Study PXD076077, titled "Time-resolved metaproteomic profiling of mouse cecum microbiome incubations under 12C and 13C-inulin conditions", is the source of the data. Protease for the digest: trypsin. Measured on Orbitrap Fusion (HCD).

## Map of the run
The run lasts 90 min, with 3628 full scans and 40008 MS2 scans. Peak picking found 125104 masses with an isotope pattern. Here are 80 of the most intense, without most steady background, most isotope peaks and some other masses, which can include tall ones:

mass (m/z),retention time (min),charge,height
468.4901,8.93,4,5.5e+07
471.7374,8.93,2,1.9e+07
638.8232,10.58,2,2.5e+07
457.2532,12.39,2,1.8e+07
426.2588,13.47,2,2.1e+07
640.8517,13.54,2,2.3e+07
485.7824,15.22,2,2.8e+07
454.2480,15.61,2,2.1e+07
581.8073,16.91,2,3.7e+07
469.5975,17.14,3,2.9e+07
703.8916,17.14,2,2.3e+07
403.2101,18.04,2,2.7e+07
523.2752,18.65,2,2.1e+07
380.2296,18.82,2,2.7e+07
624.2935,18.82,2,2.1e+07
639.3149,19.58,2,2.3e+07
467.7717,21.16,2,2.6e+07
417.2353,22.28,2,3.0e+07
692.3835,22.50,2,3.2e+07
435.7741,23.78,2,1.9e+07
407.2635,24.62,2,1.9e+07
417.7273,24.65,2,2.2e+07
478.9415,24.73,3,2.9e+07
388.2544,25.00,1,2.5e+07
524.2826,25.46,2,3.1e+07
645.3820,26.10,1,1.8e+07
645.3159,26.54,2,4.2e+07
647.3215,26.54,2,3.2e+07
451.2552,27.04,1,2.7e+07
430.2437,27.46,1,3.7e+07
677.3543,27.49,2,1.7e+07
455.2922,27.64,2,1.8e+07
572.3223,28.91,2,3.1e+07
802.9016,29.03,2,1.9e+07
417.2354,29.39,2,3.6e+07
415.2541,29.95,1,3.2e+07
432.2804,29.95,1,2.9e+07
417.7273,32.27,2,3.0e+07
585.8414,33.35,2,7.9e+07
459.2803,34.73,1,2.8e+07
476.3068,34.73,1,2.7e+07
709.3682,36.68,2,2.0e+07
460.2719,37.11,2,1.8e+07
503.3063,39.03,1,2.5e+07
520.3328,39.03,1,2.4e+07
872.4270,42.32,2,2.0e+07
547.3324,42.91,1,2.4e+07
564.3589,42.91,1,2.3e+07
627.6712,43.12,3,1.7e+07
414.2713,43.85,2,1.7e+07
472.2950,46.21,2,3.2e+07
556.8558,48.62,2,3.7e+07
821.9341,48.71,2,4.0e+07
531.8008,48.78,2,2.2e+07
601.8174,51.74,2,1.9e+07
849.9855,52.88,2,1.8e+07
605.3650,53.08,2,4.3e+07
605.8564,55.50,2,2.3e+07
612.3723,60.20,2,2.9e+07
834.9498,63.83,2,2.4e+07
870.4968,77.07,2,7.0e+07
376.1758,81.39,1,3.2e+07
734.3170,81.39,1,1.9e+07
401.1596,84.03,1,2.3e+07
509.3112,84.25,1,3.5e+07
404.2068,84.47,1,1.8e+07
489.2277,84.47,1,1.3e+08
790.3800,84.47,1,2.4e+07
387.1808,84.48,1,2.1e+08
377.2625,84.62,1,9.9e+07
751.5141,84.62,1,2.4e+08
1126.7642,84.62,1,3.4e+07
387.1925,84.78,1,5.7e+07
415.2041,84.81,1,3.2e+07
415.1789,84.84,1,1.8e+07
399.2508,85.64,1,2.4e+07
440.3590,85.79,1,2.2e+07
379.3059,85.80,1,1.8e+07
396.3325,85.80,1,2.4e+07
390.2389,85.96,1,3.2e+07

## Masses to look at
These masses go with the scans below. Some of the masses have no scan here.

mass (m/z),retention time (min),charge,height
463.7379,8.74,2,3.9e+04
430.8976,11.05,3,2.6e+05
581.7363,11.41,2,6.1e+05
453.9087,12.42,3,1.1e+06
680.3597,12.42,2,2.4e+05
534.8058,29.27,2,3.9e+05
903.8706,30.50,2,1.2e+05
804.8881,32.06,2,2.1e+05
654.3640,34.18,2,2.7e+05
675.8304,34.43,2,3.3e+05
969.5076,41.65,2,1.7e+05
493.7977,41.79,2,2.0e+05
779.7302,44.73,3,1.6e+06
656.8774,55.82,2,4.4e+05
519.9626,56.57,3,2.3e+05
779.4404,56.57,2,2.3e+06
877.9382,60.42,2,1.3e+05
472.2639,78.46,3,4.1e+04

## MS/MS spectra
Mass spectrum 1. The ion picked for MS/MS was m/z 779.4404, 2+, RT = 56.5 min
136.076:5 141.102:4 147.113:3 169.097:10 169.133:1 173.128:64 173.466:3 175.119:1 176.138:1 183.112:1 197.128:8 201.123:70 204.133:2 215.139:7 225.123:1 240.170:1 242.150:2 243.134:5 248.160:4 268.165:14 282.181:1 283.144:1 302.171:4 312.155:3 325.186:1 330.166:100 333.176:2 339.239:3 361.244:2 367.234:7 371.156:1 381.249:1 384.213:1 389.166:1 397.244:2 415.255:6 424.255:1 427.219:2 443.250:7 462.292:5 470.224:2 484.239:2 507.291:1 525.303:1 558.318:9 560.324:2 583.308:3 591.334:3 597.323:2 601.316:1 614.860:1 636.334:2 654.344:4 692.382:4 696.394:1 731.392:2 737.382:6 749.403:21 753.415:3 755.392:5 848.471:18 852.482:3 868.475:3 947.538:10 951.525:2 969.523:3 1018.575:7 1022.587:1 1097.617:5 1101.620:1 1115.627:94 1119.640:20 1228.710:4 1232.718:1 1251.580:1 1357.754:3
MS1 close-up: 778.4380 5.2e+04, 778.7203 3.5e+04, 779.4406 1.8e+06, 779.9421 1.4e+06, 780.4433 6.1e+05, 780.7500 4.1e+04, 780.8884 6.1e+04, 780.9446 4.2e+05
Peak assignments: 147.113 = y1 +K, 248.160 = y2 +T, 361.244 = y3 +I, 462.292 = y4 +T, 591.334 = y5 +E, 692.382 = y6 +T, 749.403 = y7 +G, 848.471 = y8 +V, 947.538 = y9 +V, 1018.575 = y10 +A, 1115.627 = y11 +P, 558.318 = y11²⁺, 1228.710 = y12 +I, 614.860 = y12²⁺, 1357.754 = y13 +E, 201.123 = b2 +SL, 330.166 = b3 +E, 443.250 = b4 +I, 731.392 = y7-H2O, 1097.617 = y11-H2O, 183.112 = b2-H2O, 312.155 = b3-H2O, 173.128 = a2, 302.171 = a3, 415.255 = a4, 141.102 = internal PA-CO, 169.097 = internal PA, 197.128 = internal TI-H2O, 215.139 = internal TI, 225.123 = internal LE-H2O, 243.134 = internal LE, 268.165 = internal PAV, 282.181 = internal IPA, 367.234 = internal PAVV, 381.249 = internal IPAV, 389.166 = internal GTET, 424.255 = internal PAVVG, 525.303 = internal PAVVGT
Sequence: SLEIPAVVGTETITK
How sure: 0.99

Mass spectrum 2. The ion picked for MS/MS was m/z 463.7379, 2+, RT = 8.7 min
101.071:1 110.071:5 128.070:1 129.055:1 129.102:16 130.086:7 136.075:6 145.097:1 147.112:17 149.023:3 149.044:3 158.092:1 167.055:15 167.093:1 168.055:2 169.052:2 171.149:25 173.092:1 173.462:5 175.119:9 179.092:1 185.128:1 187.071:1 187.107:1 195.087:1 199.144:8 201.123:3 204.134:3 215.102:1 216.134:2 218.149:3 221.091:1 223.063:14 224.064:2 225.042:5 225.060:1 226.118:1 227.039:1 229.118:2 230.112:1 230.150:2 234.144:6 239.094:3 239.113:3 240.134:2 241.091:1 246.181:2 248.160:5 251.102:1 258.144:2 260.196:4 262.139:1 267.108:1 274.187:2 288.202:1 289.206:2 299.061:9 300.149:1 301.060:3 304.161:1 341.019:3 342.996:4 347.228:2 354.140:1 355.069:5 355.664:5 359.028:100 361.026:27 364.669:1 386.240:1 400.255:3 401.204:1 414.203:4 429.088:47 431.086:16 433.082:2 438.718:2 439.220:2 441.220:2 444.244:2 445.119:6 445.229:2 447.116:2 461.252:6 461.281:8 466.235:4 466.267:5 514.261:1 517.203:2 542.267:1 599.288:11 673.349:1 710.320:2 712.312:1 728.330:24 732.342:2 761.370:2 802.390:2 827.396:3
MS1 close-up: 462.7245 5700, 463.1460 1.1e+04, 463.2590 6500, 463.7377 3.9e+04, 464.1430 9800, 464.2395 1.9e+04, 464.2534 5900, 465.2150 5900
Peak assignments: 175.119 = y1 +R, 304.161 = y2 +E, 441.220 = y3 +H, 542.267 = y4 +T, 599.288 = y5 +G, 300.149 = y5²⁺, 728.330 = y6 +E, 364.669 = y6²⁺, 827.396 = y7 +V, 414.203 = y7²⁺, 199.144 = b2 +VV, 158.092 = y1-NH3, 710.320 = y6-H2O, 355.664 = y6-H2O²⁺, 171.149 = a2, 110.071 = H immonium
Sequence: VVEGTHER
How sure: 0.99

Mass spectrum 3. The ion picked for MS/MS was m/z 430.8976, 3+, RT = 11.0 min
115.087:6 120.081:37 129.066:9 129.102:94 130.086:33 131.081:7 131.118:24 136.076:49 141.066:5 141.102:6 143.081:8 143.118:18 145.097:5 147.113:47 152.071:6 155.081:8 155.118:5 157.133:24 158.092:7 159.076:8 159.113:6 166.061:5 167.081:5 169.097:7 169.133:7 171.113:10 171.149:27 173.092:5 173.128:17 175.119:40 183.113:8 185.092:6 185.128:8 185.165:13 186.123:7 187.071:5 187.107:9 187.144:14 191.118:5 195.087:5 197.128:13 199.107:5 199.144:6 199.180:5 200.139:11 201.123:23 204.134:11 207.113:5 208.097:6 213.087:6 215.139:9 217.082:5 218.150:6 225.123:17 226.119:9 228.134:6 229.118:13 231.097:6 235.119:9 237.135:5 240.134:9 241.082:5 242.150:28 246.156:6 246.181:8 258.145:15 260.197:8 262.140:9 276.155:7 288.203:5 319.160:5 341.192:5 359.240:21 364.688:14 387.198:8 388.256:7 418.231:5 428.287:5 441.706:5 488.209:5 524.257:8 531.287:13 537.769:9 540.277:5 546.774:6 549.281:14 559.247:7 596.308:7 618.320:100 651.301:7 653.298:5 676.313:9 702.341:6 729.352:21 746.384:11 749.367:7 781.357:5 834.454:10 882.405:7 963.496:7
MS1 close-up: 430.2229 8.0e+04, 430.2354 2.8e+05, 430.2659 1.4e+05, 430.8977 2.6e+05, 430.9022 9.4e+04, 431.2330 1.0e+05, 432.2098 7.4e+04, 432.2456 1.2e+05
Peak assignments: 147.113 = y1 +K, 276.155 = y2 +E, 834.454 = y7, 963.496 = y8 +E, 546.774 = y9²⁺ +E, 596.308 = y10²⁺ +V, 199.144 = b2 +VV, 129.102 = y1-H2O, 130.086 = y1-NH3, 258.145 = y2-H2O, 537.769 = y9-H2O²⁺, 171.149 = a2
Sequence: VVEESTKELEK
How sure: 0.90

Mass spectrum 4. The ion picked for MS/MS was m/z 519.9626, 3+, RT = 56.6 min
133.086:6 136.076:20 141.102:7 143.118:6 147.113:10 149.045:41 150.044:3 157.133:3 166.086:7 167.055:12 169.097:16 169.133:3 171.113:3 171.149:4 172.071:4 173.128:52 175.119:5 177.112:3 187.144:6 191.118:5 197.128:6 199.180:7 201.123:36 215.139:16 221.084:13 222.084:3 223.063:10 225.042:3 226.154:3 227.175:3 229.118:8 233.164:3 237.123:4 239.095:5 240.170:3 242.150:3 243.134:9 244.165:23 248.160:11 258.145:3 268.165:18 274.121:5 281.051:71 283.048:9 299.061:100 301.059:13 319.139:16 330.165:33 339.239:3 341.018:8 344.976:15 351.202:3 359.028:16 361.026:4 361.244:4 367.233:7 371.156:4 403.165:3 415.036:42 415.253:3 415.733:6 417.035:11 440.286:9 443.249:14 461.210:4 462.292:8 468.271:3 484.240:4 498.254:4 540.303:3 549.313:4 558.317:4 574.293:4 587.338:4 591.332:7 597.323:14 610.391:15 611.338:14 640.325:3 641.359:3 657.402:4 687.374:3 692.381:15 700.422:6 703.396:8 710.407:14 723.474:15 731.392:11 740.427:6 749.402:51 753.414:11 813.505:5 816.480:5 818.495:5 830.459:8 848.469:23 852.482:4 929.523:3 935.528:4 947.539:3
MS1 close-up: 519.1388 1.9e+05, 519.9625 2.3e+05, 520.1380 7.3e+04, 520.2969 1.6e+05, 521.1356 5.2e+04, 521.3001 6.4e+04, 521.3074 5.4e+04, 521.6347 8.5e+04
Same neutral mass as scan 1, in a different charge state and at about the same time. Shared peaks include that scan's y3, y4, y5, y6, y7, y8, y9 and y11²⁺.
Peak assignments: 147.113 = y1 +K, 248.160 = y2 +T, 361.244 = y3 +I, 462.292 = y4 +T, 591.332 = y5 +E, 692.381 = y6 +T, 749.402 = y7 +G, 848.469 = y8 +V, 947.539 = y9 +V, 558.317 = y11²⁺ +PA, 201.123 = b2 +SL, 330.165 = b3 +E, 443.249 = b4 +I, 540.303 = b5 +P, 611.338 = b6 +A, 710.407 = b7 +V, 731.392 = y7-H2O, 830.459 = y8-H2O, 415.733 = y8-H2O²⁺, 929.523 = y9-H2O, 549.313 = y11-H2O²⁺, 173.128 = a2, 415.253 = a4, 258.145 = internal VGT, 268.165 = internal PAV, 367.233 = internal PAVV
Sequence: SLEIPAVVGTETITK
How sure: 0.99
Probable co-eluting peptide: VADKLNVISNLLEK (3+, m/z 519.31): 171.113 = b2, 641.359 = b6, 703.396 = y6, 740.427 = b7, 816.480 = y7

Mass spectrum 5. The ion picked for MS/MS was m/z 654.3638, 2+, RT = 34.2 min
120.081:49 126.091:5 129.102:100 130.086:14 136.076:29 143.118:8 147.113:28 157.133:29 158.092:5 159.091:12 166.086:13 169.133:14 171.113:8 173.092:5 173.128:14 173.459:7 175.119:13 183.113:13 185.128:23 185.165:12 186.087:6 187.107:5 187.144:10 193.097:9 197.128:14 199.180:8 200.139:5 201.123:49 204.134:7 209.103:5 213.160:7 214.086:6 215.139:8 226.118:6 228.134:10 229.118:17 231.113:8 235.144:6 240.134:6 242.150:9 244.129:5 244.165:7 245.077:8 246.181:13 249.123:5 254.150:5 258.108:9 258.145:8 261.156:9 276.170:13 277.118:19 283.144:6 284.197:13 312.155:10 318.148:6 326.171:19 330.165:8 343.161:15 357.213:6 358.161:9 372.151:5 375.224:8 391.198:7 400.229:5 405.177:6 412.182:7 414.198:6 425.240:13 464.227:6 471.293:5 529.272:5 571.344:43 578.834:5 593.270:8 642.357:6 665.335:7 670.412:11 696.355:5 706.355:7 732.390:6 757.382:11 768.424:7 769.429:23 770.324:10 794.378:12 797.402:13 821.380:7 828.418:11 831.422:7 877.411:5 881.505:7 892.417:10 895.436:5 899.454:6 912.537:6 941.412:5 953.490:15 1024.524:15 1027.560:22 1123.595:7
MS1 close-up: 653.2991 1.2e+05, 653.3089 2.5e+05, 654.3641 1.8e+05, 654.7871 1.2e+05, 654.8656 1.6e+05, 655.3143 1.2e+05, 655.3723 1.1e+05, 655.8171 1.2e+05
Peak assignments: 147.113 = y1 +K, 375.224 = y3 +VE, 696.355 = y6 +SAY, 797.402 = y7 +T, 953.490 = y9 +GV, 1024.524 = y10 +A, 1123.595 = y11 +V, 185.128 = b2 +AI, 284.197 = b3 +V, 129.102 = y1-H2O, 130.086 = y1-NH3, 258.145 = y2-H2O, 357.213 = y3-H2O, 157.133 = a2, 136.076 = Y immonium
Sequence: AIVAGVTSAYVEK
How sure: 0.99
Probable co-eluting peptide: DLNAADIEAAM[Oxidation]R (2+, m/z 653.31): 175.119 = y1, 229.118 = b2, 343.161 = b3, 414.198 = b4, 464.227 = y4, 593.270 = y5, 706.355 = y6, 821.380 = y7, 892.417 = y8

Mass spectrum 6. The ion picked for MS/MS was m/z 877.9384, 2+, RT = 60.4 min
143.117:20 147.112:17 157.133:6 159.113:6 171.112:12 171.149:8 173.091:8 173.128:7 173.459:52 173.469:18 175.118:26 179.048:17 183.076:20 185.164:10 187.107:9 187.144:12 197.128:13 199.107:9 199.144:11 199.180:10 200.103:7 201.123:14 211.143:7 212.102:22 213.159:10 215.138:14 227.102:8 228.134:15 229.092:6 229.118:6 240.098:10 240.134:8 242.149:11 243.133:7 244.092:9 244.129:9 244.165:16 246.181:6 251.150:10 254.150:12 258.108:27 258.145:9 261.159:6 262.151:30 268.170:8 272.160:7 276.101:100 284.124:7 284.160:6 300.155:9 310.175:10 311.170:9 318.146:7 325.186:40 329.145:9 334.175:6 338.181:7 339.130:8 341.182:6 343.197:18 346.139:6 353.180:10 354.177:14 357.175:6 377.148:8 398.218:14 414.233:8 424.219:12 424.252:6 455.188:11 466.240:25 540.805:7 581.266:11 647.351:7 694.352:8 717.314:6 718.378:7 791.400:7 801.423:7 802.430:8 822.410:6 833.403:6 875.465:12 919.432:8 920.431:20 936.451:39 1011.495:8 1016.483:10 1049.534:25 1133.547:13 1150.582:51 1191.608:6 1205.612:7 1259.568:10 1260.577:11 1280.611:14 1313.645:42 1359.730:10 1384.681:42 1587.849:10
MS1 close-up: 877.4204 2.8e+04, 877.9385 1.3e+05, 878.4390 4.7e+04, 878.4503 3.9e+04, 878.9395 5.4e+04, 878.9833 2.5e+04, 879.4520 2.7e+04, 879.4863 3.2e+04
Peak assignments: -
Sequence: unidentified

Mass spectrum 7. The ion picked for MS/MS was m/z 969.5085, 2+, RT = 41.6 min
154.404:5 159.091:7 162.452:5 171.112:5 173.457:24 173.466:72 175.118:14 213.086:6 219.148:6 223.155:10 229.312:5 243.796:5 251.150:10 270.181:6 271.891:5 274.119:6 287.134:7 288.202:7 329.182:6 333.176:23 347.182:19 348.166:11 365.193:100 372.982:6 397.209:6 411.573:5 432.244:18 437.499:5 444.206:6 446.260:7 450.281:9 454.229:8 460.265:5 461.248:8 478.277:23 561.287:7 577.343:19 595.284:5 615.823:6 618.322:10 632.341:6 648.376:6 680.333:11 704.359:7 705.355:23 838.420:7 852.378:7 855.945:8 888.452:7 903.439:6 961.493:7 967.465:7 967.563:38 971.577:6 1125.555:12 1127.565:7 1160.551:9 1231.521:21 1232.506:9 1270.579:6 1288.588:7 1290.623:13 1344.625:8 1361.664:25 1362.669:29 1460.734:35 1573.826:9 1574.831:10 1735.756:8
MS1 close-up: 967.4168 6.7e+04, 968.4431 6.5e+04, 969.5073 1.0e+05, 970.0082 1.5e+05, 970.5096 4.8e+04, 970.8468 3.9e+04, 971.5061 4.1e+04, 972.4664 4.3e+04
Peak assignments: 333.176 = y3 +GEK, 432.244 = y4 +V, 618.322 = y5 +W, 705.355 = y6 +S, 1290.623 = y11, 1361.664 = y12 +A, 1460.734 = y13 +V, 1573.826 = y14 +I, 855.945 = y15²⁺ +H, 365.193 = b3 +LNH, 478.277 = b4 +I, 577.343 = b5 +V, 648.376 = b6 +A, 347.182 = b3-H2O, 348.166 = b3-NH3, 460.265 = b4-H2O, 461.248 = b4-NH3, 450.281 = a4, 171.112 = internal VA, 223.155 = internal HI-CO, 251.150 = internal HI, 274.119 = internal SW, 159.091 = W immonium, 1362.669 = y12 13C, 1574.831 = y14 13C
Sequence: LNHIVANEQTISWVGEK
How sure: 0.99

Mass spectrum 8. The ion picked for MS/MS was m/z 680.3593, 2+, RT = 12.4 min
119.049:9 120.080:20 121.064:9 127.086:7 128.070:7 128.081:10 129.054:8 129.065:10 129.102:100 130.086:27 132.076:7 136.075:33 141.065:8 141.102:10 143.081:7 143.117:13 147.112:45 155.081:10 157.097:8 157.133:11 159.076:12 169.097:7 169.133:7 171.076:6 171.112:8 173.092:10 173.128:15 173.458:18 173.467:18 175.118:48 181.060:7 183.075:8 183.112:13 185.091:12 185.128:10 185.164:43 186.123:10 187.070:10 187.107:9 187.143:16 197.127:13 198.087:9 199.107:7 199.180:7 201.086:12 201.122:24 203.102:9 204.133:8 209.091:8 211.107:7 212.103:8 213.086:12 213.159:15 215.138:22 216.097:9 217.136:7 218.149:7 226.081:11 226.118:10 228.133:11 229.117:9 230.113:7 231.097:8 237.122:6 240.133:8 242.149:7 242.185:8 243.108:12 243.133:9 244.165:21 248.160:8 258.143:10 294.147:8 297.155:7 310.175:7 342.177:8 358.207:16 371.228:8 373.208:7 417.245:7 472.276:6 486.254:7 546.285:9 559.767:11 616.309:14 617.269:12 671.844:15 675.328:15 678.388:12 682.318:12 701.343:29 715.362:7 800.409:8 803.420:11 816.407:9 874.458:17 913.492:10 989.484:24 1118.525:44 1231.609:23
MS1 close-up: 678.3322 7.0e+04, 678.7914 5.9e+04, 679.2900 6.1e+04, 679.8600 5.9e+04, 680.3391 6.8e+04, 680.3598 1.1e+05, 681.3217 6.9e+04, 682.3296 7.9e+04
Peak assignments: 175.118 = y1 +R, 417.245 = y3 +LE, 546.285 = y4 +E, 675.328 = y5 +E, 803.420 = y6 +K, 874.458 = y7 +A, 989.484 = y8 +D, 1118.525 = y9 +E, 559.767 = y9²⁺, 1231.609 = y10 +L, 616.309 = y10²⁺, 242.185 = b2 +KL, 371.228 = b3 +E, 486.254 = b4 +D, 671.844 = parent-NH3²⁺
Sequence: KLEDAKEELER
How sure: 0.99

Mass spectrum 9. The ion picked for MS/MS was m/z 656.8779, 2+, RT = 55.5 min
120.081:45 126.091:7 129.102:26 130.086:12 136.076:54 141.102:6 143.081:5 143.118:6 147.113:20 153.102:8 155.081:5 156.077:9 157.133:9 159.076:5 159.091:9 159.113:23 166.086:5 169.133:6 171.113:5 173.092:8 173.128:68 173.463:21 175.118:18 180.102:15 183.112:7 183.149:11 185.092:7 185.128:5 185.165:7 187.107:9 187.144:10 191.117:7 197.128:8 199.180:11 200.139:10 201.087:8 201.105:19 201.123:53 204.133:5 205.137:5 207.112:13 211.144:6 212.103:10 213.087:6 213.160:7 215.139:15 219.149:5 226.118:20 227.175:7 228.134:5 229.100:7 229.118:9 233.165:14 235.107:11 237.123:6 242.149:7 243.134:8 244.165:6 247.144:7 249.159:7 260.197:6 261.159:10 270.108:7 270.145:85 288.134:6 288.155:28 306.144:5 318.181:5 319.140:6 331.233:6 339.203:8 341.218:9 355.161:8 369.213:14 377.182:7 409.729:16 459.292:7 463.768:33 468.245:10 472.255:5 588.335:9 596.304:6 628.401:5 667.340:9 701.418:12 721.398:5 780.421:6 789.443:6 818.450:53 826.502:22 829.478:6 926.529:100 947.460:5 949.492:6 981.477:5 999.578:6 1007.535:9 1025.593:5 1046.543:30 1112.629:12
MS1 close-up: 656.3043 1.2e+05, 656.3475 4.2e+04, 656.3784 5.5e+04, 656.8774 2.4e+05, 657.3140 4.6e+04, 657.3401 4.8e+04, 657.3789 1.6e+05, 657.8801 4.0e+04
Peak assignments: 147.113 = y1 +K, 260.197 = y2 +L, 331.233 = y3 +A, 459.292 = y4 +Q, 588.335 = y5 +E, 701.418 = y6 +I, 829.478 = y7 +Q, 926.529 = y8 +P, 463.768 = y8²⁺, 1025.593 = y9 +V, 1112.629 = y10 +S, 201.123 = b2 +SL, 288.155 = b3 +S, 129.102 = y1-H2O, 130.086 = y1-NH3, 183.112 = b2-H2O, 270.145 = b3-H2O, 369.213 = b4-H2O, 173.128 = a2, 339.203 = internal PQI, 468.245 = internal PQIE, 596.304 = internal PQIEQ, 667.340 = internal PQIEQA
Sequence: SLSVPQIEQALK
How sure: 0.99

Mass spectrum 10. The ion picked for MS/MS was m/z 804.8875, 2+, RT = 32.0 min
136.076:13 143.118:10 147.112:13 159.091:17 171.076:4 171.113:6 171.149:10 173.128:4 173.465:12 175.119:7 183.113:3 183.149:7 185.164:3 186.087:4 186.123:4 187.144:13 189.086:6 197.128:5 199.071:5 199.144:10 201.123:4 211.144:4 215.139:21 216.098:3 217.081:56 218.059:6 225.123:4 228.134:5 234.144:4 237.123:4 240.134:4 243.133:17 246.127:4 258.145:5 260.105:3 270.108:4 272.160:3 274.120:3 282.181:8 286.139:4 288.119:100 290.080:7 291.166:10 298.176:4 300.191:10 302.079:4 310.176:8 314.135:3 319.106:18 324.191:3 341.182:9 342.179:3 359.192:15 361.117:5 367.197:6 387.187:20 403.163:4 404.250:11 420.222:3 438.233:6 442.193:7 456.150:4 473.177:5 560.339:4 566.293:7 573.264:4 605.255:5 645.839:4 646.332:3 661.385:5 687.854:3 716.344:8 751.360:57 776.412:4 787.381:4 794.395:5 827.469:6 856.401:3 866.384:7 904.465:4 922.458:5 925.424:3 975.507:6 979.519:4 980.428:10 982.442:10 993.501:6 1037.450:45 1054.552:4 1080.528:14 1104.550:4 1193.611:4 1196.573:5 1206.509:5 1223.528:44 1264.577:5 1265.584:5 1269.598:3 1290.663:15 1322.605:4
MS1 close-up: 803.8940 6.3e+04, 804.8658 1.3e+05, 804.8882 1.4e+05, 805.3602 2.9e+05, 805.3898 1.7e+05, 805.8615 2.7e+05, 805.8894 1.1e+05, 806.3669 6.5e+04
Peak assignments: 147.112 = y1 +K, 310.176 = y2 +Y, 367.197 = y3 +G, 566.293 = y5 +AQ, 794.395 = y7 +EV, 922.458 = y8 +Q, 993.501 = y9 +A, 1080.528 = y10 +S, 1193.611 = y11 +L, 1290.663 = y12 +P, 645.839 = y12²⁺, 218.059 = b2 +C[Carbamidomethyl]G, 319.106 = b3 +T, 687.854 = y13-NH3²⁺, 136.076 = Y immonium
Sequence: C[Carbamidomethyl]GTPLSAQEVAQGYK
How sure: 0.85

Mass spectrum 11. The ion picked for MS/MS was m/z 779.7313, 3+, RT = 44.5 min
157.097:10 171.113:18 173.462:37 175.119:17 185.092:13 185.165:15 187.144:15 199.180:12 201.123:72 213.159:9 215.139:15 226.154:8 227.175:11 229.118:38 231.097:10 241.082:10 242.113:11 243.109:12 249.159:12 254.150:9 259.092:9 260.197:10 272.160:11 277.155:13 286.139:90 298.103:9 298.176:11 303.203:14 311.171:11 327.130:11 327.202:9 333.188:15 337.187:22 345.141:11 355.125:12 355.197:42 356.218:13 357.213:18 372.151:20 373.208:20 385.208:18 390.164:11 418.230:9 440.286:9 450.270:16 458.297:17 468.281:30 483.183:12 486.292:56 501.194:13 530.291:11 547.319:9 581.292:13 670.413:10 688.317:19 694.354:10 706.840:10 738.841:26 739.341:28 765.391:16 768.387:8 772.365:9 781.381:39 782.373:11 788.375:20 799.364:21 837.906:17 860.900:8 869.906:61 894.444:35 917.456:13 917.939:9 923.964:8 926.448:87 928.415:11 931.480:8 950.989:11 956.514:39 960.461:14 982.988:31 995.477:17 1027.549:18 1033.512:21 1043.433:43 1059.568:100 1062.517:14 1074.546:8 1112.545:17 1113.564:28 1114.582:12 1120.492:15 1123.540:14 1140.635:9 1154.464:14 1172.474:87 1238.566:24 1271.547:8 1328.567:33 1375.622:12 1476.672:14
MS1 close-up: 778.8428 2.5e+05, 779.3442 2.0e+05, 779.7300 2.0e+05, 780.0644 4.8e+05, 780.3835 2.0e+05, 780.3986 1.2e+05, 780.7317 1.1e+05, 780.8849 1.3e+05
Peak assignments: 175.119 = y1 +R, 333.188 = y3 +GT, 547.319 = y5 +TL, 694.354 = y6 +M[Oxidation], 765.391 = y7 +A, 995.477 = y9 +TE, 1123.540 = y10 +Q, 1238.566 = y11 +D, 1375.622 = y12 +H, 688.317 = y12²⁺, 1476.672 = y13 +T, 738.841 = y13²⁺, 788.375 = y14²⁺ +V, 869.906 = y15²⁺ +Y, 926.448 = y16²⁺ +I, 982.988 = y17²⁺ +I, 1033.512 = y18²⁺ +T, 1112.545 = y20²⁺ +GT, 171.113 = b2 +LG, 272.160 = b3 +T, 373.208 = b4 +T, 486.292 = b5 +I, 530.291 = y5-NH3, 931.480 = y9-CH4SO, 706.840 = y13-CH4SO²⁺, 837.906 = y15-CH4SO²⁺, 860.900 = y15-H2O²⁺, 894.444 = y16-CH4SO²⁺, 917.939 = y16-NH3²⁺, 950.989 = y17-CH4SO²⁺, 254.150 = b3-H2O, 355.197 = b4-H2O, 468.281 = b5-H2O, 458.297 = a5, 327.130 = internal DQT-H2O, 345.141 = internal DQT, 739.341 = y13²⁺ 13C
Sequence: LGTTIIYVTHDQTEAM[Oxidation]TLGTR
How sure: 0.99

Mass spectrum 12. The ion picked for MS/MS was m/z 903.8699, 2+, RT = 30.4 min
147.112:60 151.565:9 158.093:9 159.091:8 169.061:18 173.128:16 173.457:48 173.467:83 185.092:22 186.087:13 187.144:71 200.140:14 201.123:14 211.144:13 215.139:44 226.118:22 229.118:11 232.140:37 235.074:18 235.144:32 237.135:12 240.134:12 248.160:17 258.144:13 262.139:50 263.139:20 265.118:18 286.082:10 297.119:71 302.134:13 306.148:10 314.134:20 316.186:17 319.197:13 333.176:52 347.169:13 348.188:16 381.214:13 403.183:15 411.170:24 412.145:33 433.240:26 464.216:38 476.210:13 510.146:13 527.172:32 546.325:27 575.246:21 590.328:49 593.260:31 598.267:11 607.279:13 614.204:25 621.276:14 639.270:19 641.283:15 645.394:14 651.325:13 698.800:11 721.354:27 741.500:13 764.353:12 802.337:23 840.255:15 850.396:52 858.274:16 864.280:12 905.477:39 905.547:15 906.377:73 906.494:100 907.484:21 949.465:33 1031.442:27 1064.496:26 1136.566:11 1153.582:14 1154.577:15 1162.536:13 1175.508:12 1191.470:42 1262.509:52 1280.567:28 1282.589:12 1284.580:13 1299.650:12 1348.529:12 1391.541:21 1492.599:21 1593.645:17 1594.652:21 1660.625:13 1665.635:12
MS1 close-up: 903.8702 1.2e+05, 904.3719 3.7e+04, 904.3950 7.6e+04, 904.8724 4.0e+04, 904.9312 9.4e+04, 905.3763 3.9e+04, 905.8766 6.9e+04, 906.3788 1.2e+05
Peak assignments: 147.112 = y1 +K, 262.139 = y2 +D, 333.176 = y3 +A, 464.216 = y4 +M, 593.260 = y5 +E, 721.354 = y6 +K, 850.396 = y7 +E, 949.465 = y8 +V, 1064.496 = y9 +D, 1280.567 = y11 +SE, 169.061 = b2 +[Gln->pyro-Glu]-QG, 297.119 = b3 +Q, 412.145 = b4 +D, 527.172 = b5 +D, 614.204 = b6 +S, 858.274 = b8 +ED, 1660.625 = b15, 575.246 = y5-H2O, 1492.599 = y13-H2O, 510.146 = b5-NH3, 840.255 = b8-H2O
Sequence: [Gln->pyro-Glu]-QGQDDSEDVEKEMADK
How sure: 0.99

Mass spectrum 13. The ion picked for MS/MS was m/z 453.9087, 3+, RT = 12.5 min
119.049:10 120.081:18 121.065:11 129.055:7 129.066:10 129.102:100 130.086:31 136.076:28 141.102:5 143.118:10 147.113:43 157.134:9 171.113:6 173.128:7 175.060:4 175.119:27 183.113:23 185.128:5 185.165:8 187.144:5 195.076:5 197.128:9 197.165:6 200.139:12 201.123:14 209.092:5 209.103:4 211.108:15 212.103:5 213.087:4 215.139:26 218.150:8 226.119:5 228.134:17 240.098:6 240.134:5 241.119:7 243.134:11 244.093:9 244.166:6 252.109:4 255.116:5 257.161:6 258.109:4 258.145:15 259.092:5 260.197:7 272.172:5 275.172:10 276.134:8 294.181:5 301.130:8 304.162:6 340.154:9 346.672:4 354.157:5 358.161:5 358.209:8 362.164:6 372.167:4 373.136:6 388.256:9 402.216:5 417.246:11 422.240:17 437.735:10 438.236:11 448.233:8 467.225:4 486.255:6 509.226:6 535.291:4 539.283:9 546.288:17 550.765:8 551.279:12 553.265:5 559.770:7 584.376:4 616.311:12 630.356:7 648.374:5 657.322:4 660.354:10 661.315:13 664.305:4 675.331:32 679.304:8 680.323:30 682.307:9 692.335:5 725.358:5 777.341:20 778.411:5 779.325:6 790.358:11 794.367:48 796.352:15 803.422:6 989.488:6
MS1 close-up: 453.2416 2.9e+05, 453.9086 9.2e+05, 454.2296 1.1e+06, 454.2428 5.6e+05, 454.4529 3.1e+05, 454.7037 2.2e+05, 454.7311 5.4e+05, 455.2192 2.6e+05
Same neutral mass as scan 8, in a different charge state and at about the same time. Shared peaks include scan 8's y1, y3, y4, y5, y6, y8, y9²⁺ and y10²⁺.
Peak assignments: 175.119 = y1 +R, 304.162 = y2 +E, 417.246 = y3 +L, 546.288 = y4 +E, 675.331 = y5 +E, 803.422 = y6 +K, 402.216 = y6²⁺, 437.735 = y7²⁺ +A, 989.488 = y8 +D, 559.770 = y9²⁺ +E, 616.311 = y10²⁺ +L, 486.255 = b4, 657.322 = y5-H2O, 550.765 = y9-H2O²⁺, 539.283 = b5-H2O, 448.233 = parent-NH3³⁺, 438.236 = y7²⁺ 13C
Sequence: KLEDAKEELER
How sure: 0.99

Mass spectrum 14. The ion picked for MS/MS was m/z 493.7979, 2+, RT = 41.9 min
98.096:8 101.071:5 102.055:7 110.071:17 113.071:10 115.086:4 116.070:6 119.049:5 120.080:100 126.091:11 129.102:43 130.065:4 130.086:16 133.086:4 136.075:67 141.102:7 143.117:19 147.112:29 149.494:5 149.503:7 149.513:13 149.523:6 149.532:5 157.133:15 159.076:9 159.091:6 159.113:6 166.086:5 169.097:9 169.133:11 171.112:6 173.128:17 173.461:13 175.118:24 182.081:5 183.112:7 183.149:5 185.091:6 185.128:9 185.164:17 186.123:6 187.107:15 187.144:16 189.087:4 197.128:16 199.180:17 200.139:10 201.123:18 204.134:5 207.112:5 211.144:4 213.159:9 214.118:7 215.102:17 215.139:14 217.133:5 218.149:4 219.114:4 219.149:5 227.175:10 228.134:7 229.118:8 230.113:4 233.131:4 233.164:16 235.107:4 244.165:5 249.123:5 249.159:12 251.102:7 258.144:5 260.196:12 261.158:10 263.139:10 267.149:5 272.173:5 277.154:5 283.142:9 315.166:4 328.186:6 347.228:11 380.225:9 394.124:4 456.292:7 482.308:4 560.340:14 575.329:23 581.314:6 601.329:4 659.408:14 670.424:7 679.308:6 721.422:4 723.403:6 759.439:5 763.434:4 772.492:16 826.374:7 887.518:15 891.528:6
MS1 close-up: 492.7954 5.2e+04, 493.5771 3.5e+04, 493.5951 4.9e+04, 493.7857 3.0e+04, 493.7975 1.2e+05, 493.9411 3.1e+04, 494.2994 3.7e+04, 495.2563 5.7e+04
Peak assignments: 147.112 = y1 +K, 260.196 = y2 +L, 347.228 = y3 +S, 560.340 = y5 +NV, 659.408 = y6 +V, 772.492 = y7 +L, 887.518 = y8 +D, 215.102 = b2 +VD, 328.186 = b3 +L, 129.102 = y1-H2O, 130.086 = y1-NH3, 215.139 = y4-NH3²⁺, 187.107 = a2
Sequence: VDLVNVSLK
How sure: 0.99

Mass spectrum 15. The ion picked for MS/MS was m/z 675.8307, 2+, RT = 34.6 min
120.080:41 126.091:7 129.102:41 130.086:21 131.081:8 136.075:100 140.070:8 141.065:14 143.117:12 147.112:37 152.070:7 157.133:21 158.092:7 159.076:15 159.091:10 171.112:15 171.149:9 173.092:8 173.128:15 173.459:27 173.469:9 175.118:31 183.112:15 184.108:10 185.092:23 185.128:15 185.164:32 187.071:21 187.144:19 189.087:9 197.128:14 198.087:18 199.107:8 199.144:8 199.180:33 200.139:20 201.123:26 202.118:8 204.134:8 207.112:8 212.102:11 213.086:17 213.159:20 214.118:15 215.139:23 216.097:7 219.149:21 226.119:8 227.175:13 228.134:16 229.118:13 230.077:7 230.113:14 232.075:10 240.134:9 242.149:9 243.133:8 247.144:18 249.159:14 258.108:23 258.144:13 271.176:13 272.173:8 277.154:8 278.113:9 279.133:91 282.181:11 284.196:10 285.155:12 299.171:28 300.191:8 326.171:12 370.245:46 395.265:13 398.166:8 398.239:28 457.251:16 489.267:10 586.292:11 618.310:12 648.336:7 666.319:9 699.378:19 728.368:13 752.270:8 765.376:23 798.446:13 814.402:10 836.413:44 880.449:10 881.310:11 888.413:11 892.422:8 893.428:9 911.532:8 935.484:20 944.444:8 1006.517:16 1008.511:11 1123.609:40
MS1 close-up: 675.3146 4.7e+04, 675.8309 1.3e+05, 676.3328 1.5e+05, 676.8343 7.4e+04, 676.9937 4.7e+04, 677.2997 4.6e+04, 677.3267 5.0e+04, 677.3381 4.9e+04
Peak assignments: 147.112 = y1 +K, 489.267 = y4 +NID, 618.310 = y5 +E, 765.376 = y6 +F, 836.413 = y7 +A, 935.484 = y8 +V, 1006.517 = y9 +A, 159.076 = b2 +GT, 216.097 = b3 +G, 129.102 = y1-H2O, 130.086 = y1-NH3, 141.065 = b2-H2O, 198.087 = b3-H2O, 398.166 = b5-H2O, 131.081 = a2, 120.080 = F immonium
Sequence: GTGEAVAFENIDK
How sure: 0.99

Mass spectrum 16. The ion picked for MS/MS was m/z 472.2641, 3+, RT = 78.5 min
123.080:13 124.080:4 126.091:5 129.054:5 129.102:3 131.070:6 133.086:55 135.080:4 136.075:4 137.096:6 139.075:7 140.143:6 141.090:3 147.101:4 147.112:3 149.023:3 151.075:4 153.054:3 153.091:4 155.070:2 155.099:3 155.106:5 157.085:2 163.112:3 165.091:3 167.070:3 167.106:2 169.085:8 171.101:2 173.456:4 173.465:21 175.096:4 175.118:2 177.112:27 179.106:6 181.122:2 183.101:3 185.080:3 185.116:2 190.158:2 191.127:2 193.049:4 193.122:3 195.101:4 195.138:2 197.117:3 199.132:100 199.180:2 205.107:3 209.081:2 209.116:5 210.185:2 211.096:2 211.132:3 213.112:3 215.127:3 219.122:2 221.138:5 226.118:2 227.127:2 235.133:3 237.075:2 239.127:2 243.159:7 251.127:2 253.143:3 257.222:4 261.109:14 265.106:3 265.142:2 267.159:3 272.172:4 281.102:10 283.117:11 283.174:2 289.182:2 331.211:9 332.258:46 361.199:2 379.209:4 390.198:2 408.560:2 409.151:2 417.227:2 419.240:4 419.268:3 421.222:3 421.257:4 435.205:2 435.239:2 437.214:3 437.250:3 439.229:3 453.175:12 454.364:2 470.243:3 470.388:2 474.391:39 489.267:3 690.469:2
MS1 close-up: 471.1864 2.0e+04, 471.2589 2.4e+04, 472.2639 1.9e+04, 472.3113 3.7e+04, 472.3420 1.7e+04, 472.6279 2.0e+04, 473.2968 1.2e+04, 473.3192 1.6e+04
Peak assignments: -
Sequence: none found

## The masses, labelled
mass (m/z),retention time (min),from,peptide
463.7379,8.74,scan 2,VVEGTHER
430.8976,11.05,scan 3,VVEESTKELEK
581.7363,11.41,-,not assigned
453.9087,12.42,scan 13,KLEDAKEELER
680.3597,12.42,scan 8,KLEDAKEELER
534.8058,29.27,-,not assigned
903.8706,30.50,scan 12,[Gln->pyro-Glu]-QGQDDSEDVEKEMADK
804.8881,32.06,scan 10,C[Carbamidomethyl]GTPLSAQEVAQGYK
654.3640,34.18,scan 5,AIVAGVTSAYVEK
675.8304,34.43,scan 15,GTGEAVAFENIDK
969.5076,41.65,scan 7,LNHIVANEQTISWVGEK
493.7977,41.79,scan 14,VDLVNVSLK
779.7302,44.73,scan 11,LGTTIIYVTHDQTEAM[Oxidation]TLGTR
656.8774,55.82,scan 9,SLSVPQIEQALK
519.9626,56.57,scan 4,SLEIPAVVGTETITK
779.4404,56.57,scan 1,SLEIPAVVGTETITK
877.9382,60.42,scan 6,not assigned
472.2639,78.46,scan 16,not assigned